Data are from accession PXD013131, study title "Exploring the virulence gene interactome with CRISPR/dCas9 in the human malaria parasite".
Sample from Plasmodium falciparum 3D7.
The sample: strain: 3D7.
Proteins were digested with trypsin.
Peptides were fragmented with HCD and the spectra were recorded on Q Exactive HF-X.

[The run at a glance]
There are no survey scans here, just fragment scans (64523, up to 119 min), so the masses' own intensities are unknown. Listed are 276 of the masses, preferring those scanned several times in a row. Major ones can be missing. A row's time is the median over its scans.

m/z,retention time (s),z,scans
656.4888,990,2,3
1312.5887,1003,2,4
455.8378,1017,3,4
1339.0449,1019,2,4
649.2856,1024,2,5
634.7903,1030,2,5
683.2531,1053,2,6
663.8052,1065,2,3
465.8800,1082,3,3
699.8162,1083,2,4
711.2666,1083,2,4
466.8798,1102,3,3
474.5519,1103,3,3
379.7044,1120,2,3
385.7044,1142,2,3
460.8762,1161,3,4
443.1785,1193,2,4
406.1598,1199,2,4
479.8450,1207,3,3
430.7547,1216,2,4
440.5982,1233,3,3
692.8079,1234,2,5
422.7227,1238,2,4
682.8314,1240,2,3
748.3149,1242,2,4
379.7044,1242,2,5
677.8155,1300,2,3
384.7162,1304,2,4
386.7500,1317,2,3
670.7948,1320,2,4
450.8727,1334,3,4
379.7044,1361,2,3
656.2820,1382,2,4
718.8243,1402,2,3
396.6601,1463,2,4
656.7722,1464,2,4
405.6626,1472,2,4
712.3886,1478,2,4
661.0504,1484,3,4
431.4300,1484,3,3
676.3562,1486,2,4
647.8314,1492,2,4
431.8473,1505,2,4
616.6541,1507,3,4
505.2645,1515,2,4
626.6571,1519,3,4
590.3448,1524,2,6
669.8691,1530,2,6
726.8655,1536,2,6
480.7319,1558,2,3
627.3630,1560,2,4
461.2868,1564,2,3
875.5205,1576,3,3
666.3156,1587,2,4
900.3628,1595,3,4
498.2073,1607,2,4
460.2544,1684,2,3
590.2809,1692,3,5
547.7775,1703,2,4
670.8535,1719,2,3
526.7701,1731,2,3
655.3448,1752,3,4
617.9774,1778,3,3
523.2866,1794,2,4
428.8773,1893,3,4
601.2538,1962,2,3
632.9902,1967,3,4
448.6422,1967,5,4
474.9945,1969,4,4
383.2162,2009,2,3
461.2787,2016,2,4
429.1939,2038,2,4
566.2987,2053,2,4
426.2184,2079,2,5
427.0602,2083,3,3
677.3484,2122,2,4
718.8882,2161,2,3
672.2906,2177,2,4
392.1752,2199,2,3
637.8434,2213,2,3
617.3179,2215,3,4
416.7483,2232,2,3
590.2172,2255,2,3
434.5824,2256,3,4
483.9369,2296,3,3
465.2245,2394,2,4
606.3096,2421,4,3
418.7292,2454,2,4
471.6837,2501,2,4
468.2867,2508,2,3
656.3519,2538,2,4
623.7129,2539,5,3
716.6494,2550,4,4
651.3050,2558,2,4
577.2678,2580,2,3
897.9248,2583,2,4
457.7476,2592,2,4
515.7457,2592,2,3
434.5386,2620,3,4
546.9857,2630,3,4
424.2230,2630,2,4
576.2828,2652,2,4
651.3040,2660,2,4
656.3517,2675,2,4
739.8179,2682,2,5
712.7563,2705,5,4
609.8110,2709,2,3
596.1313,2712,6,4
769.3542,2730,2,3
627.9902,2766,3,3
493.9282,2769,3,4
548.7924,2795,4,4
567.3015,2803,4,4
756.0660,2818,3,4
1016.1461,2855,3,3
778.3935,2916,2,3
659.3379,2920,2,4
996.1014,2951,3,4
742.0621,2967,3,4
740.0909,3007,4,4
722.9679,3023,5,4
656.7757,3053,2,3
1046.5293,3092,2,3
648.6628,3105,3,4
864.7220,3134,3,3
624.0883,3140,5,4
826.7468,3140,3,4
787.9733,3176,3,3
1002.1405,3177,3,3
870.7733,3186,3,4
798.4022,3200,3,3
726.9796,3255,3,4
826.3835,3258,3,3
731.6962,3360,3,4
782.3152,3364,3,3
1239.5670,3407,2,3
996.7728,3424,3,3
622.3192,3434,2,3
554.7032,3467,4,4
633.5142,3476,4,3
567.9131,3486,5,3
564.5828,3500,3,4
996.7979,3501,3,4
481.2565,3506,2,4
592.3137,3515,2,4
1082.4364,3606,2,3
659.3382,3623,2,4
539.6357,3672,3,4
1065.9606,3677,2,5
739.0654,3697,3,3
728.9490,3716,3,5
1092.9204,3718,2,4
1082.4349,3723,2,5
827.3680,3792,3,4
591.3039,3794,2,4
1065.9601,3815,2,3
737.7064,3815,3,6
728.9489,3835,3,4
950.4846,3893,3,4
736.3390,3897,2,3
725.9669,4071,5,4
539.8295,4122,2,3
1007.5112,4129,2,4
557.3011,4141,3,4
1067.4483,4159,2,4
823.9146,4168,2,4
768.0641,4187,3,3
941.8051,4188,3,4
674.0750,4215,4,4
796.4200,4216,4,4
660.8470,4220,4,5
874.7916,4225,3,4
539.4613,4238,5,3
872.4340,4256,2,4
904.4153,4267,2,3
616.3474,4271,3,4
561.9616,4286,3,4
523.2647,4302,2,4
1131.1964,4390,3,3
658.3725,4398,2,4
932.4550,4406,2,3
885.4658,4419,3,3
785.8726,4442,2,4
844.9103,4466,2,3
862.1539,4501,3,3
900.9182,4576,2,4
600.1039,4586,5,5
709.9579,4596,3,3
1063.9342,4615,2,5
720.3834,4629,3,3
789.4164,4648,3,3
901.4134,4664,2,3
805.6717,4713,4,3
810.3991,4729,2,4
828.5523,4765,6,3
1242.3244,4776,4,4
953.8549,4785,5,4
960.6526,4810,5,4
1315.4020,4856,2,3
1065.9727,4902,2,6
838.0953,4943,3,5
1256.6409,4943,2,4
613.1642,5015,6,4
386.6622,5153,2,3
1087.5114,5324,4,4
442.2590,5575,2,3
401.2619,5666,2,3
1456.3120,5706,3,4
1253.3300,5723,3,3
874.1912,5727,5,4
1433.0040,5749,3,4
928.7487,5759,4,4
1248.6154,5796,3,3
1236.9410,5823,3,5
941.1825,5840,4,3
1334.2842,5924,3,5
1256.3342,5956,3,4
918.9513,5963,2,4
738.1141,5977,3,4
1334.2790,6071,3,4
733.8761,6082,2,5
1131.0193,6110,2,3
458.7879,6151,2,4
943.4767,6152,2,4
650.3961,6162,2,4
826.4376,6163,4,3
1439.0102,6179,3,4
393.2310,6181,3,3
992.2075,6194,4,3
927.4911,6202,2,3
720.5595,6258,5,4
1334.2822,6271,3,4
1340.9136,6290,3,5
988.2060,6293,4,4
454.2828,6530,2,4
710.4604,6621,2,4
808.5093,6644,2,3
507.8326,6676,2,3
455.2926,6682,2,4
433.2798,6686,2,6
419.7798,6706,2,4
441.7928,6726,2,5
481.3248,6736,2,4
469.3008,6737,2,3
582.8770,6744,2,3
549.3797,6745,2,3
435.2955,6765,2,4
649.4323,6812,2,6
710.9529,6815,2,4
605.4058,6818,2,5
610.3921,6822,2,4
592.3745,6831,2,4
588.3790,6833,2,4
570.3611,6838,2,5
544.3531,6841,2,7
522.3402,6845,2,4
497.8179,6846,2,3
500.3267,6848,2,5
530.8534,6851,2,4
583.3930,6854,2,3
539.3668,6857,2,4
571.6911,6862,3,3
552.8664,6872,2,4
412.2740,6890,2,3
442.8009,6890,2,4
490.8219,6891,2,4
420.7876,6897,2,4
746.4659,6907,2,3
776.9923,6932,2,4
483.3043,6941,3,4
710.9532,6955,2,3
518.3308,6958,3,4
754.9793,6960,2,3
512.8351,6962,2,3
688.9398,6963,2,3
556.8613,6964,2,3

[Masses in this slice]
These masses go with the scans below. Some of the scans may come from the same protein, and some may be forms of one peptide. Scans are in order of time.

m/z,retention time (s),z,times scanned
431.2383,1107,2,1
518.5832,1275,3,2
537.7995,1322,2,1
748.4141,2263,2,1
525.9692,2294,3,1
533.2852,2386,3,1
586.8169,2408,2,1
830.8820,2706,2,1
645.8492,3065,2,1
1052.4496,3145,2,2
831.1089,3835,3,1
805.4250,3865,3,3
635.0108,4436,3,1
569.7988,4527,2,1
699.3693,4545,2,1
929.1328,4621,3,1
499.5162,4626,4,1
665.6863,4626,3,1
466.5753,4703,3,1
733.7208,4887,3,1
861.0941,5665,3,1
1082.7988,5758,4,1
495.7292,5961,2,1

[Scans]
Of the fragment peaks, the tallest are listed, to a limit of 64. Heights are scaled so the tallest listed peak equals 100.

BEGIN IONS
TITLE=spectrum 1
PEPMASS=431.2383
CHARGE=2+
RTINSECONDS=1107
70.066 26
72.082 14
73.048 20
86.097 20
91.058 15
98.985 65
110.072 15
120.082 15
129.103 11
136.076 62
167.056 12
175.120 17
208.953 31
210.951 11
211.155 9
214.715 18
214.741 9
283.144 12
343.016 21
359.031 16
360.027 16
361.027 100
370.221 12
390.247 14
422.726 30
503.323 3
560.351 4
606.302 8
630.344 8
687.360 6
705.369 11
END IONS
Fragment assignments:
- 175.120: y1+ +R
- 606.302: y5+
- 705.369: y6+ +V
- 370.221: b3+ +RVN
- 630.344: b5+ +PY
- 687.360: b6+ +G
- 422.726: prec-NH3++
- 70.066: immonium P
- 72.082: immonium V
- 136.076: immonium Y
Sequences that fit:
1. RVNPYGR	high, 99%
From: Transformer-2 protein homolog beta, putative (PF3D7_1002400.1, Q8IK12)

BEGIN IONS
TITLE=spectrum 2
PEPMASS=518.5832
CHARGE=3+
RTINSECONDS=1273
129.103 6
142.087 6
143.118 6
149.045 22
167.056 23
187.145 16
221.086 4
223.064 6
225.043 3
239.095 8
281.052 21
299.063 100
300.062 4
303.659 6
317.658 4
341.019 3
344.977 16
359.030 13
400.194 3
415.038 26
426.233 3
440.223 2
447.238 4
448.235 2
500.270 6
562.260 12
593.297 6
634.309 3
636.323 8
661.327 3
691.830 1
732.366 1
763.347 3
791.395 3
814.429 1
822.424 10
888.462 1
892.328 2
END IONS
Fragment assignments:
- 593.297: y5+
- 791.395: y7+ +PT
- 400.194: b3+ +RNE
- 634.309: b5+ +PH
- 317.658: b5++
- 763.347: b6+ +E
- 129.103: y1-H2O+
Sequences that fit:
1. RNEPHEPTPGEYK	fairly high, 90%
From: Transformer-2 protein homolog beta, putative (PF3D7_1002400.1, Q8IK12)

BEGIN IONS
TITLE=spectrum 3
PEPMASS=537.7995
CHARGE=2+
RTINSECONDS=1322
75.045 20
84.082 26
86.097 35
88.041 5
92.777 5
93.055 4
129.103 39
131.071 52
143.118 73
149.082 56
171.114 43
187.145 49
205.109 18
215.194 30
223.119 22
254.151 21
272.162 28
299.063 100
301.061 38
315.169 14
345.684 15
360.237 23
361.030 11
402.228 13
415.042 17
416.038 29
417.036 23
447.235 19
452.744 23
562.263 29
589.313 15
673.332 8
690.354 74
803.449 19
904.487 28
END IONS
Fragment assignments:
- 360.237: y3+ +KGR
- 589.313: y5+ +ND
- 690.354: y6+ +T
- 345.684: y6++
- 803.449: y7+ +I
- 402.228: y7++
- 904.487: y8+ +T
- 452.744: y8++
- 171.114: b2+ +GI
- 272.162: b3+ +T
- 673.332: y6-NH3+
- 254.151: b3-H2O+
- 143.118: a2+
- 84.082: immonium K-NH3
- 86.097: immonium L/I
- 88.041: immonium D
Sequences that fit:
1. GITITNDKGR	high, 99%
From: Endoplasmic reticulum chaperone BIP (PF3D7_0917900, Q8I2X4)

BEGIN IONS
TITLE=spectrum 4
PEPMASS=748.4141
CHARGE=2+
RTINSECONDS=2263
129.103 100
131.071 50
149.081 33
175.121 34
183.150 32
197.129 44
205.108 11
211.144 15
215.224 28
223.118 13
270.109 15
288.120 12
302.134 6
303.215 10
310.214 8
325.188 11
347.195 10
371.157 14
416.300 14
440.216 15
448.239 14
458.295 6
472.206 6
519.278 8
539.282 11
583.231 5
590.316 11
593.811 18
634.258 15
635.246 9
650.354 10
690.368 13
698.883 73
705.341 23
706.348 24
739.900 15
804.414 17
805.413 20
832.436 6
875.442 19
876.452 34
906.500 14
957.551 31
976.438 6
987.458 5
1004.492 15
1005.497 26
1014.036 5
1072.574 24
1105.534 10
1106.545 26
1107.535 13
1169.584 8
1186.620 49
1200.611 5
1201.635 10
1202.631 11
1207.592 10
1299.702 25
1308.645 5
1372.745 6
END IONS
Fragment assignments:
- 175.121: y1+ +R
- 303.215: y2+ +K
- 416.300: y3+ +L
- 957.551: y9+
- 1072.574: y10+ +D
- 1186.620: y11+ +N
- 593.811: y11++
- 1299.702: y12+ +I
- 650.354: y12++
- 698.883: y13++ +P
- 197.129: b2+ +VP
- 310.214: b3+ +I
- 539.282: b5+ +ND
- 1169.584: y11-NH3+
- 690.368: y13-NH3++
- 739.900: prec-NH3++
- 325.188: internal PIN
- 440.216: internal PIND
Sequences that fit:
1. VPINDGNGEAILKR	high, 99%
From: Complement C3 (C3, Q2UVX4, Bos taurus), a common contaminant
Likely interfering peptide: GETTTEAVDAATAEK (2+), giving b3+ 288.120, y3+ 347.195, y4+ 448.239, y5+ 519.278, y6+ 590.316, y7+ 705.341, y8+ 804.414, y10+ 1004.492, y11+ 1105.534

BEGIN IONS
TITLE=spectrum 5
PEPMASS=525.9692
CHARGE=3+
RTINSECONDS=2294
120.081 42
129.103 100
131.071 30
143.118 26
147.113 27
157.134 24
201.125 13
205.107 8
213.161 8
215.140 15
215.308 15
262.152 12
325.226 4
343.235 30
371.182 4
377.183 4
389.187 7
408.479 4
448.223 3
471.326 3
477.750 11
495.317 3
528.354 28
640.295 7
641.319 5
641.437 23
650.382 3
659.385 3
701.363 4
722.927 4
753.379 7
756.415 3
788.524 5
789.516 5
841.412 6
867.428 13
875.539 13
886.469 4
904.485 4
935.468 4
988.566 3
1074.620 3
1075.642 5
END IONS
Fragment assignments:
- 147.113: y1+ +K
- 343.235: y3+ +PV
- 471.326: y4+ +K
- 528.354: y5+ +G
- 641.437: y6+ +L
- 875.539: y8+ +SF
- 722.927: y13++
- 389.187: b3+ +MKE
- 701.363: b6+ +IAQ
- 935.468: b8+ +SF
- 129.103: y1-H2O+
- 325.226: y3-H2O+
- 120.081: immonium F
Sequences that fit:
1. MKEIAQSFLGKPVK	high, 99%
From: Endoplasmic reticulum chaperone BIP (PF3D7_0917900, Q8I2X4)

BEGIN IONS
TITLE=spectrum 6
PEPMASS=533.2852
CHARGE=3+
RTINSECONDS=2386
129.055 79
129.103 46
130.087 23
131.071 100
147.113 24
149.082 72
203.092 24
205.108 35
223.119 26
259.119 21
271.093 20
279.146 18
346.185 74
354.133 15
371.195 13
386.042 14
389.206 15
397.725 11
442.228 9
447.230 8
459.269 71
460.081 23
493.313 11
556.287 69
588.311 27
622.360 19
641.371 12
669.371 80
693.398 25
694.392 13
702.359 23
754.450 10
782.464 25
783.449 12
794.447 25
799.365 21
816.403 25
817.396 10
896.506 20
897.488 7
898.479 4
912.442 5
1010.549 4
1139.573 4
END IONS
Fragment assignments:
- 346.185: y3+ +GNR
- 459.269: y4+ +L
- 588.311: y5+ +E
- 702.359: y6+ +N
- 816.403: y7+ +N
- 556.287: b5+
- 669.371: b6+ +I
- 782.464: b7+ +L
- 896.506: b8+ +N
- 1010.549: b9+ +N
- 1139.573: b10+ +E
- 799.365: y7-NH3+
- 912.442: y8-NH3+
Sequences that fit:
1. NGRVEILNNELGNR	high, 99%
From: Endoplasmic reticulum chaperone BIP (PF3D7_0917900, Q8I2X4)

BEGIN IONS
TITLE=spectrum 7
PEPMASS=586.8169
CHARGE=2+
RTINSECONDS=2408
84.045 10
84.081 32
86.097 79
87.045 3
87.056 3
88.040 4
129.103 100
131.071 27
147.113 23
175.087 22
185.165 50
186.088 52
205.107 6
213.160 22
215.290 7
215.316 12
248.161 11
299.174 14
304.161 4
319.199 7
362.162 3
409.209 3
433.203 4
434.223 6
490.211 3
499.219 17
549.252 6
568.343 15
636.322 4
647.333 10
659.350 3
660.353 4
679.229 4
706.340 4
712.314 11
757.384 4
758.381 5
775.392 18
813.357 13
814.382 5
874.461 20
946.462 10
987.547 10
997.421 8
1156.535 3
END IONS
Fragment assignments:
- 304.161: y2+ +ER
- 433.203: y3+ +E
- 647.333: y5+ +TL
- 775.392: y6+ +Q
- 874.461: y7+ +V
- 987.547: y8+ +I
- 186.088: b2+ +GQ
- 299.174: b3+ +I
- 757.384: y6-H2O+
- 84.045: immonium E-H2O
- 86.097: immonium L/I
Sequences that fit:
1. GQIVQTLEER	high, 99%
From: choline-phosphate cytidylyltransferase (PF3D7_1316600, Q8IEE9)

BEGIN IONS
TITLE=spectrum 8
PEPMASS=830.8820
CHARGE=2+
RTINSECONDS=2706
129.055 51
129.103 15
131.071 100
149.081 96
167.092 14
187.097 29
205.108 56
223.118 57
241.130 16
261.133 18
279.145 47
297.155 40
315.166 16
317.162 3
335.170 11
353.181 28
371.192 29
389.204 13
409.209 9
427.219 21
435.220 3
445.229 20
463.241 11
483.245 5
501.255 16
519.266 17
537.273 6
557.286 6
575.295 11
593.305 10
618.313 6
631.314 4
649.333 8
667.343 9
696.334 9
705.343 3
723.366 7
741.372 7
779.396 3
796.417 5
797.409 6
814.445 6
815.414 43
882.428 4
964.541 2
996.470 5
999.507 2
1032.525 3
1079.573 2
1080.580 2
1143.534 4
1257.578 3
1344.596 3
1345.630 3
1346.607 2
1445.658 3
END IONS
Fragment assignments:
- 435.220: y4+
- 696.334: y6+ +FN
- 882.428: y8+ +SV
- 996.470: y9+ +N
- 1143.534: y10+ +F
- 1257.578: y11+ +N
- 1344.596: y12+ +S
- 1445.658: y13+ +T
- 129.103: y1-H2O+
Sequences that fit:
1. NTTSNFNSVFNSSNK	fairly high, 90%
From: Nucleoporin NUP205, putative (PF3D7_1364200, A0A5K1K9A0)

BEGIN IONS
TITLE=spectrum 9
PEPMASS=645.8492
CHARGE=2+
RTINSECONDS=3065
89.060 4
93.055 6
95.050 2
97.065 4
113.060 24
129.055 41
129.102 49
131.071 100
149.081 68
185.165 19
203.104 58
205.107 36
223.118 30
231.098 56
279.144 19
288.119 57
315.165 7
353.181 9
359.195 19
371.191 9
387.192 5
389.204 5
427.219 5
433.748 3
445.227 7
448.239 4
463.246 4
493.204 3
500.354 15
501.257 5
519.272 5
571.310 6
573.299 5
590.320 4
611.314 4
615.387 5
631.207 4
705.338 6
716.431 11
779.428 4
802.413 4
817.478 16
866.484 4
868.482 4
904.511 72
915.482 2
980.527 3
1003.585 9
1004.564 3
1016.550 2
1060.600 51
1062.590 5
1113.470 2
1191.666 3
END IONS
Fragment assignments:
- 500.354: y4+
- 615.387: y5+ +D
- 716.431: y6+ +T
- 817.478: y7+ +T
- 904.511: y8+ +S
- 1003.585: y9+ +V
- 1060.600: y10+ +G
- 231.098: b2+ +TE
- 288.119: b3+ +G
- 387.192: b4+ +V
- 203.104: a2+
- 359.195: a4+
- 389.204: internal VSTT
Sequences that fit:
1. TEGVSTTDLIVR	high, 99%
From: choline-phosphate cytidylyltransferase (PF3D7_1316600, Q8IEE9)

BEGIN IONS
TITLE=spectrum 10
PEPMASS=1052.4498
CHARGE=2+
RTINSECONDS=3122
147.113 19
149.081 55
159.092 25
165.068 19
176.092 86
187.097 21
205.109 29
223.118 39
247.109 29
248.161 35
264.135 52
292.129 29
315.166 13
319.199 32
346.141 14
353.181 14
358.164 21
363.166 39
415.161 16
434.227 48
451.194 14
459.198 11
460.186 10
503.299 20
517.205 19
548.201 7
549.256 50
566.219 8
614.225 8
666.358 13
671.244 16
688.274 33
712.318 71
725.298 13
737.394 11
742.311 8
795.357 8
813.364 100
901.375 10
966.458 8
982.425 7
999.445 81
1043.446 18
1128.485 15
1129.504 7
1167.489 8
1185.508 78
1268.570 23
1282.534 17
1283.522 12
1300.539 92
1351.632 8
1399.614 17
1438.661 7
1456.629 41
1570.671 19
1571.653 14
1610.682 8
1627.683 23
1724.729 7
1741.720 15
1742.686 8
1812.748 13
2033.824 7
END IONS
Fragment assignments:
- 147.113: y1+ +K
- 248.161: y2+ +T
- 319.199: y3+ +A
- 434.227: y4+ +D
- 549.256: y5+ +D
- 712.318: y6+ +Y
- 813.364: y7+ +T
- 999.445: y8+ +W
- 1128.485: y9+ +E
- 1185.508: y10+ +G
- 1300.539: y11+ +D
- 1399.614: y12+ +V
- 1456.629: y13+ +G
- 1570.671: y14+ +N
- 1627.683: y15+ +G
- 1741.720: y16+ +N
- 292.129: b2+ +QY
- 363.166: b3+ +A
- 795.357: y7-H2O+
- 982.425: y8-NH3+
- 1167.489: y10-H2O+
- 1282.534: y11-H2O+
- 1283.522: y11-NH3+
- 1610.682: y15-NH3+
- 346.141: b3-NH3+
- 459.198: b4-H2O+
- 460.186: b4-NH3+
- 517.205: b5-NH3+
- 688.274: b7-NH3+
- 901.375: b9-H2O+
- 264.135: a2+
- 1043.446: prec-H2O++
- 159.092: immonium W
Sequences that fit:
1. QYANGNGVDGEWTYDDATK	medium, 75%

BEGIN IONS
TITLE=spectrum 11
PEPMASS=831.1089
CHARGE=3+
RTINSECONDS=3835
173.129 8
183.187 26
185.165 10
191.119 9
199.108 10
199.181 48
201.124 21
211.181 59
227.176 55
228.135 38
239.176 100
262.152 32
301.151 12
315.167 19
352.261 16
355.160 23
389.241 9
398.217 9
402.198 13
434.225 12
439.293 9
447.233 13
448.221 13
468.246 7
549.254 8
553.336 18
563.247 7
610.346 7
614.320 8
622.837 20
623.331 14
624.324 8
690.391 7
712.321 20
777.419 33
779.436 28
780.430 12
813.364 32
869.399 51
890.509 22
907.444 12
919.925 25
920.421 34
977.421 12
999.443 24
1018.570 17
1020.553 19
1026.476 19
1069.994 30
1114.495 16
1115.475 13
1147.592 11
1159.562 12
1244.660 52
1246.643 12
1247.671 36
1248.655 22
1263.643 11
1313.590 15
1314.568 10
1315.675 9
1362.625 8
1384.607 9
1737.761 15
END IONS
Fragment assignments:
- 389.241: y3+ +LEK
- 690.391: y6+ +AMV
- 777.419: y7+ +S
- 890.509: y8+ +I
- 1018.570: y9+ +Q
- 1147.592: y10+ +E
- 1244.660: y11+ +P
- 622.837: y11++
- 1315.675: y12+ +A
- 228.135: b2+ +VQ
- 1247.671: b11+
- 624.324: b11++
- 614.320: y11-NH3++
- 355.160: internal PEQ
- 468.246: internal PEQI
Sequences that fit:
1. VQIKDKDTTFAPEQISAMVLEK	fairly high, 90%
From: Endoplasmic reticulum chaperone BIP (PF3D7_0917900, Q8I2X4)

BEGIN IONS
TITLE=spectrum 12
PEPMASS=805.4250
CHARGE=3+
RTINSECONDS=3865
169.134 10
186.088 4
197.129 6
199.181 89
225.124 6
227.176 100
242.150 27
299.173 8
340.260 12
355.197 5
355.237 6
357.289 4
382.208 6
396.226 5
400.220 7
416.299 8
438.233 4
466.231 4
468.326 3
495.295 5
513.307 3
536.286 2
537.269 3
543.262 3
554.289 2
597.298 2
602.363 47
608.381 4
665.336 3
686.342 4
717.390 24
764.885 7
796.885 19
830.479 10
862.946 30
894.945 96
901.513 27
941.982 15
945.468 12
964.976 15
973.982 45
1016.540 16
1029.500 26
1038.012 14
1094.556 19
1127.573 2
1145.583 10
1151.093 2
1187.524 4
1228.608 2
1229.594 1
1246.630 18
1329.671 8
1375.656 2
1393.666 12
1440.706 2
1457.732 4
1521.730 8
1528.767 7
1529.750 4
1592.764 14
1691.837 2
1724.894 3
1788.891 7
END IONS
Fragment assignments:
- 416.299: y3+ +RLK
- 602.363: y5+ +GE
- 717.390: y6+ +D
- 830.479: y7+ +I
- 901.513: y8+ +A
- 1016.540: y9+ +D
- 1145.583: y10+ +E
- 1246.630: y11+ +T
- 1393.666: y12+ +M(+15.99)
- 1521.730: y13+ +Q
- 1592.764: y14+ +A
- 796.885: y14++
- 1691.837: y15+ +V
- 1788.891: y16+ +P
- 894.945: y16++
- 945.468: y17++ +T
- 973.982: y18++ +G
- 1038.012: y19++ +Q
- 1094.556: y20++ +L
- 1151.093: y21++ +L
- 227.176: b2+ +IL
- 340.260: b3+ +L
- 1127.573: y10-H2O+
- 1229.594: y11-NH3+
- 1329.671: y12-CH4SO+
- 1375.656: y12-H2O+
- 1457.732: y13-CH4SO+
- 1528.767: y14-CH4SO+
- 764.885: y14-CH4SO++
- 1724.894: y16-CH4SO+
- 862.946: y16-CH4SO++
- 941.982: y18-CH4SO++
- 964.976: y18-H2O++
- 1029.500: y19-NH3++
- 608.381: b6-H2O+
- 199.181: a2+
- 169.134: internal PV-CO
- 186.088: internal QG
- 197.129: internal PV
- 242.150: internal LQ
- 299.173: internal LQG
- 355.197: internal GTPV
- 355.237: internal LLQ
- 396.226: internal PVAQ
- 400.220: internal LQGT
- 543.262: internal PVAQM(+15.99)
Sequences that fit:
1. ILLQGTPVAQM(+15.99)TEDAIDGERLK	high, 99%
From: Complement C3 (C3, Q2UVX4, Bos taurus), a common contaminant

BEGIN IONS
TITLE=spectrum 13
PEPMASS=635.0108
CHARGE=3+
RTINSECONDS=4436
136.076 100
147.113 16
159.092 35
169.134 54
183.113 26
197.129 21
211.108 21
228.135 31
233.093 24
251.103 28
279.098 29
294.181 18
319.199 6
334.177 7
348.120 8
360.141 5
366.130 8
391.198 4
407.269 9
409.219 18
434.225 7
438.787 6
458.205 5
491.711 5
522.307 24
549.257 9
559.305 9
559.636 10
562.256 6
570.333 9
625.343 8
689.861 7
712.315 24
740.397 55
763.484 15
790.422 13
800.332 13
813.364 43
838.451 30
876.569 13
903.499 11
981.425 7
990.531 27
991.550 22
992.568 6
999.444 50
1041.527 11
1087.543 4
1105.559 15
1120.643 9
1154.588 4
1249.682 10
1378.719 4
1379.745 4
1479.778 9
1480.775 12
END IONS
Fragment assignments:
- 409.219: y3+ +FSR
- 522.307: y4+ +I
- 763.484: y6+ +KI
- 876.569: y7+ +L
- 438.787: y7++
- 1120.643: y9+ +ED
- 1249.682: y10+ +E
- 625.343: y10++
- 1378.719: y11+ +E
- 689.861: y11++
- 1479.778: y12+ +T
- 740.397: y12++
- 838.451: y14++ +PV
- 559.305: y14+++
- 228.135: b2+ +LN
- 211.108: b2-NH3+
- 360.141: internal TEE
- 559.636: y14+++ 13C
- 1480.775: y12+ 13C
Sequences that fit:
1. LNPVTEEEDLKIIFSR	high, 99%
From: peptidylprolyl isomerase (PF3D7_0812500, Q8IAW1)
Likely interfering peptide: YDSYGLYIFK (2+), giving y1+ 147.113, b2+ 279.098, y2+ 294.181, b3+ 366.130, y3+ 407.269, y4+ 570.333, y7+ 903.499, y8+ 990.531, y9+ 1105.559

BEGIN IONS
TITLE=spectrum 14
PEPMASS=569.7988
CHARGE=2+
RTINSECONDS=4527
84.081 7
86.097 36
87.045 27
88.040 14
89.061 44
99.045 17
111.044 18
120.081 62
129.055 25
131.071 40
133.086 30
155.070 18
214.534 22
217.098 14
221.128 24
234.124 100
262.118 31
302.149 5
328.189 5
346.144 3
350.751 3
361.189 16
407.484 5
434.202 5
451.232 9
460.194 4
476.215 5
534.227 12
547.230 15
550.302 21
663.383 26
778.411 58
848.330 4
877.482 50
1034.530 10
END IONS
Fragment assignments:
- 451.232: y3+ +FER
- 550.302: y4+ +V
- 663.383: y5+ +I
- 778.411: y6+ +D
- 877.482: y7+ +V
- 262.118: b2+ +NF
- 361.189: b3+ +V
- 476.215: b4+ +D
- 434.202: y3-NH3+
- 234.124: a2+
- 328.189: internal VDI
- 86.097: immonium L/I
- 88.040: immonium D
- 120.081: immonium F
Sequences that fit:
1. NFVDIVFER	high, 99%
From: Myosin-A (MyoA, Q8IDR3)

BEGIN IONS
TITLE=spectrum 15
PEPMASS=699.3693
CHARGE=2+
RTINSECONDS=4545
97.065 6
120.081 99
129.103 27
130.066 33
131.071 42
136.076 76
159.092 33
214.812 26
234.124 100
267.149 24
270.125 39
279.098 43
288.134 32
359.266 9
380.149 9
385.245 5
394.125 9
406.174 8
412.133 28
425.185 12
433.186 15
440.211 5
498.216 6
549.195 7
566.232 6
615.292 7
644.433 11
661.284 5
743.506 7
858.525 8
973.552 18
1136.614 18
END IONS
Fragment assignments:
- 359.266: y3+ +VIK
- 644.433: y6+ +SVV
- 743.506: y7+ +V
- 858.525: y8+ +D
- 973.552: y9+ +D
- 1136.614: y10+ +Y
- 425.185: b3+ +NFY
- 129.103: y1-H2O+
- 234.124: a2+
- 279.098: internal YD
- 385.245: internal VSVV
- 394.125: internal YDD
- 120.081: immonium F
- 136.076: immonium Y
Sequences that fit:
1. NFYDDVSVVVIK	high, 99%
From: Protein phosphatase PPM8, putative (PF3D7_1135100, Q8II13)

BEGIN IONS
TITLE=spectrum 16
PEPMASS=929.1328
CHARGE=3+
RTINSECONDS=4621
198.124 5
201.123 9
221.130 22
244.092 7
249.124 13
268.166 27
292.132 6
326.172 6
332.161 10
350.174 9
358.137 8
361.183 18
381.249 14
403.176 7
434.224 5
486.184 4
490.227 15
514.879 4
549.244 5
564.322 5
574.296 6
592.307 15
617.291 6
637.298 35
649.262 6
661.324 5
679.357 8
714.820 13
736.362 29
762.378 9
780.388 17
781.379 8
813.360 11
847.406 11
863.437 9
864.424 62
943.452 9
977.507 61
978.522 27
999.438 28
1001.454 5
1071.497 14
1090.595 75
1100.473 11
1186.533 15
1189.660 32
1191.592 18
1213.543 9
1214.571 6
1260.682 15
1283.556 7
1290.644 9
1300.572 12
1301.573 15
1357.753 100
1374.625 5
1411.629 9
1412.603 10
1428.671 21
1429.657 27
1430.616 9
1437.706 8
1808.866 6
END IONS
Fragment assignments:
- 361.183: y3+ +GER
- 490.227: y4+ +E
- 637.298: y5+ +F
- 736.362: y6+ +V
- 864.424: y7+ +Q
- 977.507: y8+ +I
- 1090.595: y9+ +L
- 1189.660: y10+ +V
- 1260.682: y11+ +A
- 1357.753: y12+ +P
- 592.307: b5+
- 780.388: b7+ +ST
- 943.452: b8+ +Y
- 1071.497: b9+ +Q
- 1186.533: b10+ +D
- 1300.572: b11+ +N
- 714.820: b12++ +Q
- 1808.866: b16+
- 847.406: y7-NH3+
- 198.124: b2-H2O+
- 574.296: b5-H2O+
- 661.324: b6-H2O+
- 762.378: b7-H2O+
- 1283.556: b11-NH3+
- 1411.629: b12-NH3+
- 221.130: internal TF-CO
- 244.092: internal QD
- 249.124: internal TF
- 268.166: internal PAV
- 292.132: internal YQ
- 358.137: internal QDN
- 381.249: internal PAVL
- 1301.573: b11+ 13C
Sequences that fit:
1. KSQTFSTYQDNQPAVLIQVFEGER	high, 99%
From: Endoplasmic reticulum chaperone BIP (PF3D7_0917900, Q8I2X4)

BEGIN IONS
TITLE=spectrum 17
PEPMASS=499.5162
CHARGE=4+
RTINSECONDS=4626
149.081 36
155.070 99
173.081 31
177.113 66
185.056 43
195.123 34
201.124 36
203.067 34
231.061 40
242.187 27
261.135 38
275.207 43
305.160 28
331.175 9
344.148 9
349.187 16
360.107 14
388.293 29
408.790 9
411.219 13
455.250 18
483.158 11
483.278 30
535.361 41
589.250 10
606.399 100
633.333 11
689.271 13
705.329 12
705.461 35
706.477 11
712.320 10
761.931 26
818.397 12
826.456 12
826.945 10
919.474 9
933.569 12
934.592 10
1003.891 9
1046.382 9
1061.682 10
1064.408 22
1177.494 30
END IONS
Fragment assignments:
- 275.207: y2+ +KK
- 388.293: y3+ +L
- 535.361: y4+ +F
- 606.399: y5+ +A
- 705.461: y6+ +V
- 933.569: y8+ +DL
- 1061.682: y9+ +K
- 761.931: y13++
- 826.456: y14++ +E
- 344.148: b3+ +IDD
- 1177.494: b10+
- 589.250: b10++
- 201.124: a2+
Sequences that fit:
1. IDDEGQFEKDLVAFLKK	high, 99%
From: Nucleoplasmin-like domain-containing protein (PF3D7_0813300, C0H4U4)

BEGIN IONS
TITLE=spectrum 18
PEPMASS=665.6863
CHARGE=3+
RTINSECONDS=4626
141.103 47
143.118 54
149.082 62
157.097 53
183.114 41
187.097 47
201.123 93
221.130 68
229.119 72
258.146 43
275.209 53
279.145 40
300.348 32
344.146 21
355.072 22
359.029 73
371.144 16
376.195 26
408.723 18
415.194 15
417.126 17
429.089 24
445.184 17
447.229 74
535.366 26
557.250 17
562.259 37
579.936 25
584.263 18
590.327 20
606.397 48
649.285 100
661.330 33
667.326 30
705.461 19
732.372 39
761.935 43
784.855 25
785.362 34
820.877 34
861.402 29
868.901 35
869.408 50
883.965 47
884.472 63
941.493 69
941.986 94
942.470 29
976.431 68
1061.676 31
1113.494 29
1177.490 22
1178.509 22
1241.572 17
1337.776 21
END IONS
The same neutral mass as scan 17, in a different charge state and at about the same time. The peaks in common include that scan's b3+, b10+, y2+, y4+, y5+, y6+, y9+ and y13++.
Fragment assignments:
- 275.209: y2+ +KK
- 535.366: y4+ +FL
- 606.397: y5+ +A
- 705.461: y6+ +V
- 1061.676: y9+ +KDL
- 1337.776: y11+ +FE
- 761.935: y13++ +GQ
- 883.965: y15++ +DE
- 941.493: y16++ +D
- 229.119: b2+ +ID
- 344.146: b3+ +D
- 1177.490: b10+
- 201.123: a2+
- 417.126: internal DDEG
- 884.472: y15++ 13C
Sequences that fit:
1. IDDEGQFEKDLVAFLKK	high, 99%
From: Nucleoplasmin-like domain-containing protein (PF3D7_0813300, C0H4U4)

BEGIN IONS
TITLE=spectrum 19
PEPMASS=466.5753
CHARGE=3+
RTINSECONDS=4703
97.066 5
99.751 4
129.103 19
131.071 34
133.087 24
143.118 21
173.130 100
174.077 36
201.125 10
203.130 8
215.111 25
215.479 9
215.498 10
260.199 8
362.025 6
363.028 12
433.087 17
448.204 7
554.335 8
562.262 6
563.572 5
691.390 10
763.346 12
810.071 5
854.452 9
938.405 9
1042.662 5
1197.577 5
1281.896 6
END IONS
Fragment assignments:
- 260.199: y2+ +LK
- 554.335: y4+ +FF
- 691.390: y5+ +H
- 854.452: y6+ +Y
- 1197.577: y9+ +DDL
- 201.125: b2+ +TV
- 129.103: y1-H2O+
- 173.130: a2+
Sequences that fit:
1. TVDDLYHFFLK	high, 99%
From: protein disulfide-isomerase (PF3D7_1134100, Q8II23)

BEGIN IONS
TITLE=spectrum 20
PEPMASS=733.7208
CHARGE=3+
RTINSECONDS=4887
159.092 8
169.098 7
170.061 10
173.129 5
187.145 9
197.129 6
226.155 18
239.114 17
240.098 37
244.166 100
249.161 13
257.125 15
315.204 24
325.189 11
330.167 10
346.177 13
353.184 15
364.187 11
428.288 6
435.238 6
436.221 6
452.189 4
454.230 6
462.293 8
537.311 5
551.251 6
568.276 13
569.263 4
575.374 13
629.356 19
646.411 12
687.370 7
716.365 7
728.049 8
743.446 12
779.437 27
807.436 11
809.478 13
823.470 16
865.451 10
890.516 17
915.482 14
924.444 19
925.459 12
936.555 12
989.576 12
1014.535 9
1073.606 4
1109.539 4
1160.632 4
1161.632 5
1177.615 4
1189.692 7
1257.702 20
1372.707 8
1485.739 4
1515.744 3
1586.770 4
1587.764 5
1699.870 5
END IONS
Fragment assignments:
- 244.166: y2+ +PK
- 315.204: y3+ +A
- 428.288: y4+ +L
- 823.470: y7+ +TFF
- 936.555: y8+ +L
- 1073.606: y9+ +H
- 537.311: y9++
- 1160.632: y10+ +S
- 1257.702: y11+ +P
- 629.356: y11++
- 1372.707: y12+ +D
- 807.436: y14++ +LQ
- 915.482: y16++ +TD
- 257.125: b2+ +QQ
- 226.155: y2-H2O+
- 239.114: b2-H2O+
- 240.098: b2-NH3+
- 353.184: b3-NH3+
- 454.230: b4-NH3+
- 568.276: b5-H2O+
- 569.263: b5-NH3+
- 924.444: b8-H2O+
- 728.049: prec-NH3+++
- 169.098: internal AP
- 330.167: internal LTD
- 435.238: internal PSHL
- 1161.632: y10+ 13C
Sequences that fit:
1. QQLTDLQDPSHLTFFLAPK	high, 99%
From: Proliferating cell nuclear antigen 2 (PCNA2, Q7KQJ9)

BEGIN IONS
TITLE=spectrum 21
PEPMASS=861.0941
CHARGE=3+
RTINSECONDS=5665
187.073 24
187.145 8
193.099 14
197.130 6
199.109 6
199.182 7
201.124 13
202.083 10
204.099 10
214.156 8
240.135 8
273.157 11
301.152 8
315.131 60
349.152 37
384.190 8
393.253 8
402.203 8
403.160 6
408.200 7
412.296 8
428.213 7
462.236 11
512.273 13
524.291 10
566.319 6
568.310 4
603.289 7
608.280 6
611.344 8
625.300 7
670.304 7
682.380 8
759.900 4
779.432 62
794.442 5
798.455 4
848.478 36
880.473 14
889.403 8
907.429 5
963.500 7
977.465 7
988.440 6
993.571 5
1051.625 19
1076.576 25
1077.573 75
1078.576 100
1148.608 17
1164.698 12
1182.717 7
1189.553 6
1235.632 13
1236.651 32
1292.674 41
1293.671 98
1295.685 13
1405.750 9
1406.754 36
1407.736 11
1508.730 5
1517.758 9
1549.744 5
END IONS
Fragment assignments:
- 393.253: y3+ +FVK
- 197.130: y3++
- 524.291: y4+ +M
- 848.478: y7+ +PNI
- 963.500: y8+ +D
- 1517.758: y13+
- 349.152: b3+ +GYQ
- 462.236: b4+ +I
- 977.465: b8+
- 1189.553: y10-NH3+
- 193.099: a2+
Sequences that fit:
1. GYQIWTDISPTIENDPNIMFVK	fairly high, 90%
From: Myosin-A (MyoA, Q8IDR3)

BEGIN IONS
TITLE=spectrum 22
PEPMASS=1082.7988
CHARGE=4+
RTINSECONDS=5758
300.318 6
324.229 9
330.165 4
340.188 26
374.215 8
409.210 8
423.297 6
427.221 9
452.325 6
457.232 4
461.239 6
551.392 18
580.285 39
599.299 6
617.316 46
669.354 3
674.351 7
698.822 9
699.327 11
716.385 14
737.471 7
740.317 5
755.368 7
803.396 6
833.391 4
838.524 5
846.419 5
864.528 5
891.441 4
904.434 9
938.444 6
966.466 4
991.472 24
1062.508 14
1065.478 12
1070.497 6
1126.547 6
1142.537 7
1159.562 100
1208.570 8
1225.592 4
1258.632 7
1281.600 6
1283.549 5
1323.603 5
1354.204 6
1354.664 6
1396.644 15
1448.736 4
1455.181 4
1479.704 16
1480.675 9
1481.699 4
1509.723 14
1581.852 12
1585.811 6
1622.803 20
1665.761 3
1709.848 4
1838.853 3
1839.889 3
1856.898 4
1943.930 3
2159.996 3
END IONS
Fragment assignments:
- 461.239: y4+
- 674.351: y6+ +NV
- 803.396: y7+ +E
- 904.434: y8+ +T
- 991.472: y9+ +S
- 1062.508: y10+ +A
- 1159.562: y11+ +P
- 580.285: y11++
- 1258.632: y12+ +V
- 1581.852: y15+ +PLL
- 457.232: b4+
- 891.441: b8+
- 1281.600: b11+ +DQF
- 1396.644: b12+ +D
- 698.822: b12++
- 1509.723: b13+ +L
- 755.368: b13++
- 1622.803: b14+ +I
- 1709.848: b15+ +S
- 1856.898: b16+ +F
- 1943.930: b17+ +S
- 2159.996: b19+ +SE
- 330.165: y3-NH3+
- 1142.537: y11-NH3+
- 1354.664: y13-NH3+
- 846.419: b15-H2O++
- 1839.889: b16-NH3+
- 1208.570: b22-NH3++
- 324.229: internal PLL
- 423.297: internal PLLV
- 452.325: internal KPLL
- 699.327: b12++ 13C
Sequences that fit:
1. ILDDLSPHDQFDLISFSSEATTWKPLLVPASTENVNEAK	high, 99%
From: Inter-alpha-trypsin inhibitor heavy chain H4 (ITIH4, Q3T052, Bos taurus), a common contaminant

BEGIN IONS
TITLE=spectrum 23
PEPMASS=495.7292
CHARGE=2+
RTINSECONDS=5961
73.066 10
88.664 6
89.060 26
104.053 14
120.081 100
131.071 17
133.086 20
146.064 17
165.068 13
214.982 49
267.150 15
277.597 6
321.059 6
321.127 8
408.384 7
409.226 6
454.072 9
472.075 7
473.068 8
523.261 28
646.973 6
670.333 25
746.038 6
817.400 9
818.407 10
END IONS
Fragment assignments:
- 409.226: y3+ +FSR
- 523.261: y4+ +N
- 670.333: y5+ +F
- 817.400: y6+ +F
- 321.127: b2+ +(+42.01)-MF
- 146.064: a1+
- 104.053: immonium M
- 120.081: immonium F
Sequences that fit:
1. (+42.01)-MFFNFSR	high, 99%
From: peptidylprolyl isomerase (PF3D7_0812500, Q8IAW1)

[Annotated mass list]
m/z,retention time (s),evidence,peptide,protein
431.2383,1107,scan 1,RVNPYGR,"Transformer-2 protein homolog beta, putative (Q8IK12)"
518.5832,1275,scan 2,RNEPHEPTPGEYK,"Transformer-2 protein homolog beta, putative (Q8IK12)"
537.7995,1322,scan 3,GITITNDKGR,Endoplasmic reticulum chaperone BIP (Q8I2X4)
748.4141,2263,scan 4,VPINDGNGEAILKR,"C3 of Bos taurus, a contaminant"
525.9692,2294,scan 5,MKEIAQSFLGKPVK,Endoplasmic reticulum chaperone BIP (Q8I2X4)
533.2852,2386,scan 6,NGRVEILNNELGNR,Endoplasmic reticulum chaperone BIP (Q8I2X4)
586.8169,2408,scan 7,GQIVQTLEER,choline-phosphate cytidylyltransferase (Q8IEE9)
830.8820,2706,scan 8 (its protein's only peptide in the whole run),NTTSNFNSVFNSSNK,"Nucleoporin NUP205, putative (A0A5K1K9A0) (rests on one peptide)"
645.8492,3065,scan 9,TEGVSTTDLIVR,choline-phosphate cytidylyltransferase (Q8IEE9)
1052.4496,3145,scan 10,QYANGNGVDGEWTYDDATK (uncertain),-
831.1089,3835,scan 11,VQIKDKDTTFAPEQISAMVLEK,Endoplasmic reticulum chaperone BIP (Q8I2X4)
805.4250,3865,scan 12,ILLQGTPVAQM(+15.99)TEDAIDGERLK,"C3 of Bos taurus, a contaminant"
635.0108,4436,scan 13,LNPVTEEEDLKIIFSR,peptidylprolyl isomerase (Q8IAW1)
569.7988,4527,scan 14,NFVDIVFER,MyoA
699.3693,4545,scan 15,NFYDDVSVVVIK,"Protein phosphatase PPM8, putative (Q8II13)"
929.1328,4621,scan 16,KSQTFSTYQDNQPAVLIQVFEGER,Endoplasmic reticulum chaperone BIP (Q8I2X4)
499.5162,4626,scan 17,IDDEGQFEKDLVAFLKK,Nucleoplasmin-like domain-containing protein (C0H4U4)
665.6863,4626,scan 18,IDDEGQFEKDLVAFLKK,Nucleoplasmin-like domain-containing protein (C0H4U4)
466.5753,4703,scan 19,TVDDLYHFFLK,protein disulfide-isomerase (Q8II23)
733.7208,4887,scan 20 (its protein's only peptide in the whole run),QQLTDLQDPSHLTFFLAPK,PCNA2 (rests on one peptide)
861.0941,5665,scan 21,GYQIWTDISPTIENDPNIMFVK,MyoA
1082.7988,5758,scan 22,ILDDLSPHDQFDLISFSSEATTWKPLLVPASTENVNEAK,"ITIH4 of Bos taurus, a contaminant"
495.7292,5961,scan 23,(+42.01)-MFFNFSR,peptidylprolyl isomerase (Q8IAW1)

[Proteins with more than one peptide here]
- Scans 1 and 2: 2 peptides of Transformer-2 protein homolog beta, putative (PF3D7_1002400.1, Q8IK12). These scans cover residues 98-110 and 143-149 of its 248 residues.
- Scans 3, 5, 6, 11 and 16: 5 peptides of Endoplasmic reticulum chaperone BIP (PF3D7_0917900, Q8I2X4). These scans cover residues 47-60, 129-164, 443-466 and 519-528 of its 652 residues.
- Scans 4 and 12: 2 peptides of Complement C3 (C3, Q2UVX4, Bos taurus), a common contaminant. These scans cover residues 290-303 and 979-1000 of its 1661 residues.
- Scans 7 and 9: 2 peptides of choline-phosphate cytidylyltransferase (PF3D7_1316600, Q8IEE9). These scans cover residues 79-88 and 171-182 of its 896 residues.
- Scans 13 and 23: 2 peptides of peptidylprolyl isomerase (PF3D7_0812500, Q8IAW1). These scans cover residues 1-7 and 184-199 of its 958 residues.
- Scans 14 and 21: 2 peptides of Myosin-A (MyoA, Q8IDR3). These scans cover residues 33-54 and 496-504 of its 818 residues.